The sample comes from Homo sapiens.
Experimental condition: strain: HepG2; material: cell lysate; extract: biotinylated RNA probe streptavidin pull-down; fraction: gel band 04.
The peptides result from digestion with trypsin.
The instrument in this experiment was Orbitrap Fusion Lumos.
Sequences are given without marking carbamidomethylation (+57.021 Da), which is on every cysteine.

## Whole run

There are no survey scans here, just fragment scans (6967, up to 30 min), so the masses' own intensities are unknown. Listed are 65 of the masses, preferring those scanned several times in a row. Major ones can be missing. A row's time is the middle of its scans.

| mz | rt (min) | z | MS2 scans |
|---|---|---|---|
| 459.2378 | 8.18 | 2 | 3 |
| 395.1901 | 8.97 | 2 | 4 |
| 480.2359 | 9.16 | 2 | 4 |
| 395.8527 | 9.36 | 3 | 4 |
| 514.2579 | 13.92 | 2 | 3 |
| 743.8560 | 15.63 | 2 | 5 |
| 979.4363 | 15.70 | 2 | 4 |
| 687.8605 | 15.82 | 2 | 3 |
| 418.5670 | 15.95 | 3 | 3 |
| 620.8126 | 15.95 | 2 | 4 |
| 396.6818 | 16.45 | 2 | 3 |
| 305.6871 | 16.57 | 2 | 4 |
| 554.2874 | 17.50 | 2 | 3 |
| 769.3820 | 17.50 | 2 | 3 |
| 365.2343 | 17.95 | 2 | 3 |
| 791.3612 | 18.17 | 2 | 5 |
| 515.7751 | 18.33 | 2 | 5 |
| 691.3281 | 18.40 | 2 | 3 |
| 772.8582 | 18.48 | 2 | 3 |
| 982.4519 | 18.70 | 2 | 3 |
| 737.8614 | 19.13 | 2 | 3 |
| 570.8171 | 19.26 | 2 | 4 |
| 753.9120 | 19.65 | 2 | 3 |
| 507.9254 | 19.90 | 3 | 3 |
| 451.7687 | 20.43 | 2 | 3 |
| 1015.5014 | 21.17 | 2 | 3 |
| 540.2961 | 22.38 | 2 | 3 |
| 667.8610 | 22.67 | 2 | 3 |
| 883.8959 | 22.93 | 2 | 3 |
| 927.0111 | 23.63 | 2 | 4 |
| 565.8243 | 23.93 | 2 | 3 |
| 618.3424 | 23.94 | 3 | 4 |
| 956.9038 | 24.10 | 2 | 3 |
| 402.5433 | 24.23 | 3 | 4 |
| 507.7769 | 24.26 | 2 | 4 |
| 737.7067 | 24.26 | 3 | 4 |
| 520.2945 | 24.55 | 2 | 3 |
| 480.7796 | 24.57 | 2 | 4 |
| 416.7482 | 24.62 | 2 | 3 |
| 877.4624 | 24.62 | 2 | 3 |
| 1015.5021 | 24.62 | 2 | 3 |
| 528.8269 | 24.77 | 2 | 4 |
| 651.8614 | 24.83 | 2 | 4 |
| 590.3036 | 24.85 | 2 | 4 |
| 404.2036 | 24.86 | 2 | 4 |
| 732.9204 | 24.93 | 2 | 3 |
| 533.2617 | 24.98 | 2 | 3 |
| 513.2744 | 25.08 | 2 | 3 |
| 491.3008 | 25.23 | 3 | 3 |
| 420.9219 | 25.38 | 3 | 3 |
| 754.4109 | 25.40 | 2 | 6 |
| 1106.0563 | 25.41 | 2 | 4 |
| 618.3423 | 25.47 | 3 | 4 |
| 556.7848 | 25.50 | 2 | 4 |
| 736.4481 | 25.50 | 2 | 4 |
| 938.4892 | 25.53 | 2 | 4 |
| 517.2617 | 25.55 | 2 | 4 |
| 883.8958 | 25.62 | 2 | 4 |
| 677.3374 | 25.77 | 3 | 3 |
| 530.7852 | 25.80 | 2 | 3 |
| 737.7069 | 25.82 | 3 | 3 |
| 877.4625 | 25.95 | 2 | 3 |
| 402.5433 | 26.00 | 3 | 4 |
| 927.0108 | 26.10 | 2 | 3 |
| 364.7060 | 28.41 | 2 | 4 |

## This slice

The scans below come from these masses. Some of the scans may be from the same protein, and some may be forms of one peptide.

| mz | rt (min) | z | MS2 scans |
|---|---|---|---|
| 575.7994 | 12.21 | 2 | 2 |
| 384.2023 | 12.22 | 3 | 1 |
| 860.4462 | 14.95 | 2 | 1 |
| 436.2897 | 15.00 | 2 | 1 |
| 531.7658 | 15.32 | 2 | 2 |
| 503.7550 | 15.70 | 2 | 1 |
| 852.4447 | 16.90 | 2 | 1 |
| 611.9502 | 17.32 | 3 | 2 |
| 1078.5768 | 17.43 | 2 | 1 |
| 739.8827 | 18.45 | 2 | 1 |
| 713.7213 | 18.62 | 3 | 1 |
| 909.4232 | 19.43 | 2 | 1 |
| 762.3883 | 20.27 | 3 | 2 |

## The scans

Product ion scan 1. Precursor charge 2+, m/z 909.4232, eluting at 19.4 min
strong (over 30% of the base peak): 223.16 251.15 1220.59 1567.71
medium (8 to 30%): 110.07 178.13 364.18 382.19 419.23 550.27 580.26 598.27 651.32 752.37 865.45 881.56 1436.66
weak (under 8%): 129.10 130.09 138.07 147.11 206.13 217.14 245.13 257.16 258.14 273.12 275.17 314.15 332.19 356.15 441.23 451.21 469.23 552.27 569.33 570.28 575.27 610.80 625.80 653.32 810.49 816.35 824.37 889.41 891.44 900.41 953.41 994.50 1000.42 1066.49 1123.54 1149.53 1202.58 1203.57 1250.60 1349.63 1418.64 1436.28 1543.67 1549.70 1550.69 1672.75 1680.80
Assignment: HIMSEPEEITTMSGQK, 99%
Source protein: Cleavage and polyadenylation specificity factor subunit 3 (CPSF3, Q9UKF6)
Labelled peaks:
- 110.07: imm H
- 129.10: y1-H2O
- 130.09: y1-NH3
- 147.11: y1
- 217.14: int. IM-CO
- 223.16: a2
- 245.13: int. IM
- 251.15: b2
- 257.16: y2-H2O
- 258.14: y2-NH3
- 273.12: int. SGQ
- 275.17: y2
- 332.19: y3
- 356.15: int. EPE
- 364.18: b3-H2O
- 382.19: b3
- 419.23: y4
- 441.23: a4
- 451.21: b4-H2O
- 469.23: b4
- 550.27: y5
- 570.28: a5
- 575.27: b10-H2O++
- 580.26: b5-H2O
- 598.27: b5
- 610.80: y11++
- 625.80: b11-H2O++
- 651.32: y6
- 752.37: y7
- 824.37: b7
- 865.45: y8
- 953.41: b8
- 994.50: y9
- 1066.49: b9
- 1123.54: y10
- 1149.53: b10-H2O
- 1202.58: y11-H2O
- 1203.57: y11-NH3
- 1220.59: y11
- 1349.63: y12
- 1436.66: y13
- 1549.70: y14-H2O
- 1550.69: y14-NH3
- 1567.71: y14
- 1680.80: y15

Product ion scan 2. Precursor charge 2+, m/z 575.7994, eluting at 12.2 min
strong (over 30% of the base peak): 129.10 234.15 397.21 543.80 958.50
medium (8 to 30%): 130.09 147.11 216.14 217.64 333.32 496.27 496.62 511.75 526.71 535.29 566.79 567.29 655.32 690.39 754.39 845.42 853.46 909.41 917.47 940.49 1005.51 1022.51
Assignment: KLEM(ox)HVYSK, 99%
Source protein: Cleavage and polyadenylation specificity factor subunit 3 (CPSF3, Q9UKF6)
Labelled peaks:
- 129.10: y1-H2O
- 130.09: y1-NH3
- 147.11: y1
- 216.14: y2-H2O
- 234.15: y2
- 397.21: y3
- 496.27: y4
- 511.75: y8++
- 543.80: prec-CH4SO++
- 566.79: prec-H2O++
- 567.29: prec-NH3++
- 655.32: b5
- 690.39: b6-CH4SO
- 754.39: b6
- 845.42: y7-CH4SO
- 853.46: b7-CH4SO
- 909.41: y7
- 940.49: b8-CH4SO
- 958.50: y8-CH4SO
- 1022.51: y8

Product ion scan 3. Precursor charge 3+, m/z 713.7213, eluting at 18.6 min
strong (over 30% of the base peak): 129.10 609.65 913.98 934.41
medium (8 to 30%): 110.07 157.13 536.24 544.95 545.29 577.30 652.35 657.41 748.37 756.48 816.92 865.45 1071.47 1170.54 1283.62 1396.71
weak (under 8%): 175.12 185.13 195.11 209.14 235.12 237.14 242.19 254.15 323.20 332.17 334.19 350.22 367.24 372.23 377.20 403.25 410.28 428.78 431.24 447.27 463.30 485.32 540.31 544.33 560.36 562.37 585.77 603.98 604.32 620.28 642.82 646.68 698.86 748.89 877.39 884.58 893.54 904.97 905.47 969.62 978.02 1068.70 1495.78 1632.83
Assignment: ALKPPHVILVHGEQNEMAR, 99%
Source protein: Cleavage and polyadenylation specificity factor subunit 3 (CPSF3, Q9UKF6)
Labelled peaks:
- 110.07: imm H
- 157.13: a2
- 175.12: y1
- 185.13: b2
- 195.11: int. PP
- 209.14: int. HV-CO
- 235.12: int. PH
- 237.14: int. HV
- 242.19: int. LK
- 332.17: int. PPH
- 334.19: int. PHV
- 350.22: int. HVI
- 372.23: b7++
- 377.20: y3
- 410.28: b4
- 428.78: b8++
- 431.24: int. PPHV
- 447.27: int. PHVI
- 463.30: int. HVIL
- 485.32: b9++
- 536.24: y9++
- 544.33: int. PPHVI
- 560.36: int. PHVIL
- 585.77: y10++
- 609.65: y16+++
- 620.28: y5
- 652.35: y17+++
- 657.41: int. PPHVIL
- 698.86: y12++
- 816.92: y14++
- 865.45: y15++
- 877.39: y7
- 904.97: y16-H2O++
- 905.47: y16-NH3++
- 913.98: y16++
- 934.41: y8
- 969.62: b9
- 978.02: y17++
- 1068.70: b10
- 1071.47: y9
- 1170.54: y10
- 1283.62: y11
- 1396.71: y12
- 1495.78: y13
- 1632.83: y14

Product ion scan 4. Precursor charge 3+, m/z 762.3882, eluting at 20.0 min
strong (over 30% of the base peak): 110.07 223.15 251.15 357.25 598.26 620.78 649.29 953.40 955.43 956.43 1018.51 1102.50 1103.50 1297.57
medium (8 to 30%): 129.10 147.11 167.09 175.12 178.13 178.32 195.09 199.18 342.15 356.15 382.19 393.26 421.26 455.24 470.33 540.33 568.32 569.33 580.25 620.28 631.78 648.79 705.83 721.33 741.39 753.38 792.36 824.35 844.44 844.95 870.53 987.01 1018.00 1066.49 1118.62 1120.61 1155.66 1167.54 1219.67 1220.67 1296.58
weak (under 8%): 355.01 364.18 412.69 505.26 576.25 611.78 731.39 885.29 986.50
Against scan 1, the neutral mass is about 467.31 Da heavier. Recurring here: that scan's b2, b3, b5, b7, b8, b9 and y1. Shifted by that mass, divided by the ion's charge: that scan's y6 to 1118.62 (y10 here), y7 to 1219.67 (y11 here), y11++ to 844.44 (y15++ here).
Assignment: HIMSEPEEITTM(ox)SGQKLPLK, 99%
Source protein: Cleavage and polyadenylation specificity factor subunit 3 (CPSF3, Q9UKF6)
Labelled peaks:
- 110.07: imm H
- 129.10: y1-H2O
- 147.11: y1
- 223.15: a2
- 251.15: b2
- 356.15: int. EPE
- 357.25: y3
- 364.18: b3-H2O
- 382.19: b3
- 412.69: b7++
- 470.33: y4
- 580.25: b5-H2O
- 598.26: b5
- 731.39: y13++
- 824.35: b7
- 844.44: y15++
- 844.95: y15++ isotope
- 870.53: y8
- 953.40: b8
- 956.43: b17-NH3++
- 1018.00: y18++
- 1018.51: y18++ isotope
- 1066.49: b9
- 1118.62: y10
- 1167.54: b10
- 1219.67: y11
- 1220.67: y11 isotope

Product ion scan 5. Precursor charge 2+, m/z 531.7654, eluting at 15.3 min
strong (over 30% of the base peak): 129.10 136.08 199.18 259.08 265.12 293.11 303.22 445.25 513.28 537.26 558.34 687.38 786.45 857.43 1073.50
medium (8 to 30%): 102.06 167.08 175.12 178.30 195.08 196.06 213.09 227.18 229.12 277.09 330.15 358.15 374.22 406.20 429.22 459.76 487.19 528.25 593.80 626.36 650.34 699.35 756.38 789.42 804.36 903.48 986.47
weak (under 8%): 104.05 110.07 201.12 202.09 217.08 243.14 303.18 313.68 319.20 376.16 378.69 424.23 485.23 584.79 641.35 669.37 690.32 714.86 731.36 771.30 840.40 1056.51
Assignment: EM(ox)VELAAQR, 99%
Source protein: Cleavage and polyadenylation specificity factor subunit 3 (CPSF3, Q9UKF6)
Labelled peaks:
- 102.06: a1
- 104.05: imm M
- 175.12: y1
- 213.09: b2-CH4SO
- 259.08: b2-H2O
- 277.09: b2
- 303.18: y2
- 358.15: b3-H2O
- 374.22: y3
- 376.16: b3
- 445.25: y4
- 487.19: b4-H2O
- 558.34: y5
- 669.37: y6-H2O
- 687.38: y6
- 786.45: y7
Apparently also in the isolation window: MKETAENYLGHTAK, 3+, precursor 531.60. Ions: y3 319.20, y5 513.28, y6 626.36, y7 789.42, b7 804.36, y8 903.48

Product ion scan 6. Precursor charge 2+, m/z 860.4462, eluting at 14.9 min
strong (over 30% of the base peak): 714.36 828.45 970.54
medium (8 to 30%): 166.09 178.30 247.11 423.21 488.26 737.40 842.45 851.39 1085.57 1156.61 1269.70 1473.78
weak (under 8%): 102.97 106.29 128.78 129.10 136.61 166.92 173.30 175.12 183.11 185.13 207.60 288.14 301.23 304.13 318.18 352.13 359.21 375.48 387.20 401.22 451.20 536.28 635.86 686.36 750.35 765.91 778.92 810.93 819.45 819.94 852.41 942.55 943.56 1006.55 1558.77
Assignment: VM(ox)GFLADKKPEQGQR, 99%
Source protein: Cleavage and polyadenylation specificity factor subunit 3 (CPSF3, Q9UKF6)
Labelled peaks:
- 175.12: y1
- 183.11: b2-CH4SO
- 185.13: int. LA
- 247.11: b2
- 304.13: b3
- 318.18: int. GFL
- 352.13: int. M(ox)GF
- 387.20: b4-CH4SO
- 423.21: a4
- 451.20: b4
- 488.26: y4
- 686.36: b7-CH4SO
- 714.36: y6
- 737.40: y13++
- 750.35: b7
- 810.93: y14++
- 828.45: prec-CH4SO++
- 842.45: y7
- 942.55: b9-CH4SO
- 970.54: y8
- 1006.55: b9
- 1085.57: y9
- 1156.61: y10
- 1269.70: y11
- 1473.78: y13

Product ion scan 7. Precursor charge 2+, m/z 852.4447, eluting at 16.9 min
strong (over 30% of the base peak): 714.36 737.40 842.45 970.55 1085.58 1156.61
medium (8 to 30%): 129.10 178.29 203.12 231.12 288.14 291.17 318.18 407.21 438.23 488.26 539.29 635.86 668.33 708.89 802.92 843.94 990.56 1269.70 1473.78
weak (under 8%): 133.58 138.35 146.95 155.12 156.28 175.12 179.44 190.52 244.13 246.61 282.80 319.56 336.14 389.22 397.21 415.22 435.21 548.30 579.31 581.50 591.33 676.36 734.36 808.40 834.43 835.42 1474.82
Compared with scan 6, the neutral mass is about 16.00 Da lighter. The peaks in common include that scan's y6, y7, y8, y9, y10, y11, y13 and y13++. Shifted by that mass: scan 6's b2 to 231.12, b3 to 288.14, b4 to 435.21, b7 to 734.36, b9 to 990.56.
Assignment: VMGFLADKKPEQGQR, 99%
Source protein: Cleavage and polyadenylation specificity factor subunit 3 (CPSF3, Q9UKF6)
Labelled peaks:
- 175.12: y1
- 203.12: a2
- 231.12: b2
- 244.13: int. DK
- 288.14: b3
- 318.18: int. GFL
- 336.14: int. MGF
- 389.22: int. GFLA
- 407.21: a4
- 435.21: b4
- 488.26: y4
- 548.30: b5
- 708.89: y12++
- 714.36: y6
- 734.36: b7
- 737.40: y13++
- 802.92: y14++
- 842.45: y7
- 843.94: prec-NH3++
- 970.55: y8
- 990.56: b9
- 1085.58: y9
- 1156.61: y10
- 1269.70: y11
- 1473.78: y13

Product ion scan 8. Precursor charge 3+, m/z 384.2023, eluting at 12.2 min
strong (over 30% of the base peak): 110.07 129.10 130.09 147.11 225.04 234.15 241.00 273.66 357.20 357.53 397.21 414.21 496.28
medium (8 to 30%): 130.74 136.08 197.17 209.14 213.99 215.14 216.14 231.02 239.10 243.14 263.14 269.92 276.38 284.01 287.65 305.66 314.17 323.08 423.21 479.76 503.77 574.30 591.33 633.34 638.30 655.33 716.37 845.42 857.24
The same neutral mass as scan 2, in a different charge state and at about the same time. Shared peaks include that scan's b5, y1, y2, y3 and y4.
Assignment: KLEM(ox)HVYSK, 99%
Source protein: Cleavage and polyadenylation specificity factor subunit 3 (CPSF3, Q9UKF6)
Labelled peaks:
- 110.07: imm H
- 129.10: y1-H2O
- 130.09: y1-NH3
- 136.08: imm Y
- 147.11: y1
- 216.14: y2-H2O
- 234.15: y2
- 397.21: y3
- 496.28: y4
- 591.33: b5-CH4SO
- 633.34: y5
- 638.30: b5-NH3
- 655.33: b5
- 716.37: y6-CH4SO
- 845.42: y7-CH4SO

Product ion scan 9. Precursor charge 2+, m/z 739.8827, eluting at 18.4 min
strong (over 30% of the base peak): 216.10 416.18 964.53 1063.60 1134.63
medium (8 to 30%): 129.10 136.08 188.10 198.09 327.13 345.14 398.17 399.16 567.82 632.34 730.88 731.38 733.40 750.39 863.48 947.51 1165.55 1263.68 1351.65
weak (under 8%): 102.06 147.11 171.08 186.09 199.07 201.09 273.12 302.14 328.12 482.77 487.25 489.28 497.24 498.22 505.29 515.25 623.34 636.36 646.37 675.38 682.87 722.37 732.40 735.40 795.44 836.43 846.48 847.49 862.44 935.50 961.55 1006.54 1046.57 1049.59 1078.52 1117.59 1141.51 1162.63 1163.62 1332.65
Assignment: NTEAVTLNFRGEK, 99%
Source protein: Cleavage and polyadenylation specificity factor subunit 3 (CPSF3, Q9UKF6)
Labelled peaks:
- 102.06: imm E
- 129.10: y1-H2O
- 147.11: y1
- 188.10: a2
- 198.09: b2-H2O
- 199.07: b2-NH3
- 201.09: int. EA
- 216.10: b2
- 302.14: int. TEA
- 327.13: b3-H2O
- 328.12: b3-NH3
- 345.14: b3
- 398.17: b4-H2O
- 399.16: b4-NH3
- 416.18: b4
- 482.77: y8++
- 487.25: a5
- 489.28: y4
- 497.24: b5-H2O
- 498.22: b5-NH3
- 515.25: b5
- 567.82: y10++
- 623.34: y11-H2O++
- 632.34: y11++
- 636.36: y5
- 682.87: y12++
- 730.88: prec-H2O++
- 731.38: prec-NH3++
- 750.39: y6
- 863.48: y7
- 947.51: y8-NH3
- 964.53: y8
- 1046.57: y9-NH3
- 1063.60: y9
- 1134.63: y10
- 1263.68: y11

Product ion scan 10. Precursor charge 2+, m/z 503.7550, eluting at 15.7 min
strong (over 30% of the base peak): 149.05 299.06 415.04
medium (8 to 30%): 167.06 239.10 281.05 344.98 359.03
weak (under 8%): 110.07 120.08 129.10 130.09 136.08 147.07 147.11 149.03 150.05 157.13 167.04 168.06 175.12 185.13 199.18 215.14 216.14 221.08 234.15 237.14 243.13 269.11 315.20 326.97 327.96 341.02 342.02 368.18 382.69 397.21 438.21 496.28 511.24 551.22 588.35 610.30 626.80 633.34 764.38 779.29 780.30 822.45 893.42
Against scan 2, this peptide measures about 144.09 Da lighter. Shared peaks include that scan's y1, y2, y3 and y4. Moved by the same mass: that scan's b5 to 511.24 (b4 here), b6 to 610.30 (b5 here).
Assignment: LEMHVYSK, 99%
Source protein: Cleavage and polyadenylation specificity factor subunit 3 (CPSF3, Q9UKF6)
Labelled peaks:
- 110.07: imm H
- 129.10: y1-H2O
- 130.09: y1-NH3
- 136.08: imm Y
- 147.11: y1
- 215.14: a2
- 234.15: y2
- 243.13: b2
- 382.69: y6++
- 397.21: y3
- 438.21: y7-H2O++
- 496.28: y4
- 511.24: b4
- 610.30: b5
- 633.34: y5
- 764.38: y6
- 893.42: y7

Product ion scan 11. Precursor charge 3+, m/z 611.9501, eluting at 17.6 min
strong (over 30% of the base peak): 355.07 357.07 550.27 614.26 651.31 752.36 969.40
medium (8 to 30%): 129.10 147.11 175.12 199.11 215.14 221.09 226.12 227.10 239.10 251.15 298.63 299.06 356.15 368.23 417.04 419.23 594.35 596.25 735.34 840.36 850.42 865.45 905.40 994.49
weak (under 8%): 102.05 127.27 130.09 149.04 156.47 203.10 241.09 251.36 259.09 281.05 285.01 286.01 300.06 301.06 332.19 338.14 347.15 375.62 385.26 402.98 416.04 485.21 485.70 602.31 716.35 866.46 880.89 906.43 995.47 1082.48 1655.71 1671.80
Against scan 1, this peptide measures about 16.00 Da heavier. The peaks in common include scan 1's y1, y3, y4, y5, y6, y7, y8 and y9. Moved by the same mass: that scan's b4 to 485.21, b5 to 614.26, b7 to 840.36, b8 to 969.40, b9 to 1082.48.
Assignment: HIM(ox)SEPEEITTMSGQK, 99%
Source protein: Cleavage and polyadenylation specificity factor subunit 3 (CPSF3, Q9UKF6)
Labelled peaks:
- 102.05: imm E
- 129.10: y1-H2O
- 130.09: y1-NH3
- 147.11: y1
- 199.11: int. EP-CO
- 203.10: int. TT
- 215.14: int. IT
- 227.10: int. EP
- 251.15: b2
- 259.09: int. EE
- 298.63: b5-H2O++
- 332.19: y3
- 338.14: int. EPE-H2O
- 347.15: b6-H2O++
- 356.15: int. EPE
- 419.23: y4
- 485.21: b4
- 550.27: y5
- 596.25: b5-H2O
- 614.26: b5
- 651.31: y6
- 735.34: y7-NH3
- 752.36: y7
- 840.36: b7
- 865.45: y8
- 905.40: b8-CH4SO
- 969.40: b8
- 994.49: y9
- 1082.48: b9

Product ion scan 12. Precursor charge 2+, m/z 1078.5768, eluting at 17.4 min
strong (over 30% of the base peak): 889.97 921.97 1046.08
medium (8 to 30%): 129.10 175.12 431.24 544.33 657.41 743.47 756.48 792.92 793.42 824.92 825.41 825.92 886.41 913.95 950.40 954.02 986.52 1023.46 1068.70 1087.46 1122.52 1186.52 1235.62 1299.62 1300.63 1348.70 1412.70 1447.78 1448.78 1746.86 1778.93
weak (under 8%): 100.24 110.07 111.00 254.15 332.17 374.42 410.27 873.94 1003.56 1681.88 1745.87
Assignment: ALKPPHVILVHGEQNEM(ox)AR with an M+1 precursor, 99%
Source protein: Cleavage and polyadenylation specificity factor subunit 3 (CPSF3, Q9UKF6)
Labelled peaks:
- 110.07: imm H
- 175.12: y1
- 332.17: int. PPH
- 410.27: b4
- 431.24: int. PPHV
- 544.33: int. PPHVI
- 657.41: int. PPHVIL
- 792.92: y14-CH4SO++
- 793.42: y14-CH4SO++ isotope
- 824.92: y14++
- 886.41: y8-CH4SO
- 889.97: y16-CH4SO++
- 921.97: y16++
- 950.40: y8
- 1023.46: y9-CH4SO
- 1046.08: prec-CH4SO++
- 1068.70: b10
- 1087.46: y9
- 1186.52: y10
- 1235.62: y11-CH4SO
- 1299.62: y11
- 1300.63: y11 isotope
- 1348.70: y12-CH4SO
- 1412.70: y12
- 1447.78: y13-CH4SO
- 1448.78: y13-CH4SO isotope
- 1681.88: y15-CH4SO
- 1745.87: y15
- 1746.86: y15 isotope
- 1778.93: y16-CH4SO

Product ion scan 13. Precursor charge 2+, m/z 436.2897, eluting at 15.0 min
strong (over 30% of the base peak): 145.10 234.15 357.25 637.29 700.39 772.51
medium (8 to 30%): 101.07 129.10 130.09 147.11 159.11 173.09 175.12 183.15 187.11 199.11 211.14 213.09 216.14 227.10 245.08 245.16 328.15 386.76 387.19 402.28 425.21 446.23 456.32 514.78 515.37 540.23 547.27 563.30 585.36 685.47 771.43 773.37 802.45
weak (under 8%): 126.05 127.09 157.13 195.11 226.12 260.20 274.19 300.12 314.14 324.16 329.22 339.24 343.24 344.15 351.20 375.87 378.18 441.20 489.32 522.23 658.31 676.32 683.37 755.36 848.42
Assignment: VSGILVKR, 95%
Source protein: Cleavage and polyadenylation specificity factor subunit 3 (CPSF3, Q9UKF6)
Labelled peaks:
- 159.11: a2
- 175.12: y1
- 187.11: b2
- 216.14: a3
- 226.12: b3-H2O
- 343.24: y6++
- 386.76: y7++
- 402.28: y3
- 515.37: y4
- 685.47: y6
- 772.51: y7

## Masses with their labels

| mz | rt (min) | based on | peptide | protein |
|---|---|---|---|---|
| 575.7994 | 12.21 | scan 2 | KLEM(ox)HVYSK | CPSF3 |
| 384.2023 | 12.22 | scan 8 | KLEM(ox)HVYSK | CPSF3 |
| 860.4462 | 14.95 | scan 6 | VM(ox)GFLADKKPEQGQR | CPSF3 |
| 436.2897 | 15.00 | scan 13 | VSGILVKR | CPSF3 |
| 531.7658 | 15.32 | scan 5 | EM(ox)VELAAQR | CPSF3 |
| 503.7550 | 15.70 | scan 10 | LEMHVYSK | CPSF3 |
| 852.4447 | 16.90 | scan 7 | VMGFLADKKPEQGQR | CPSF3 |
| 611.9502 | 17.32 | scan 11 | HIM(ox)SEPEEITTMSGQK | CPSF3 |
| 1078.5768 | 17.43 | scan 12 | ALKPPHVILVHGEQNEM(ox)AR with an M+1 precursor | CPSF3 |
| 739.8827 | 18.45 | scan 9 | NTEAVTLNFRGEK | CPSF3 |
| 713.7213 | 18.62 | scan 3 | ALKPPHVILVHGEQNEMAR | CPSF3 |
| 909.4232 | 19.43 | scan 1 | HIMSEPEEITTMSGQK | CPSF3 |
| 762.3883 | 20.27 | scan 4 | HIMSEPEEITTM(ox)SGQKLPLK | CPSF3 |

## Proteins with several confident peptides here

- Scans 1, 2, 3, 4, 5, 6, 7, 8, 9, 10, 11, 12 and 13: 9 peptides of Cleavage and polyadenylation specificity factor subunit 3 (CPSF3, Q9UKF6). These scans cover residues 366-385, 408-426, 450-462, 466-488, 604-612 and 667-675 of its 684 residues.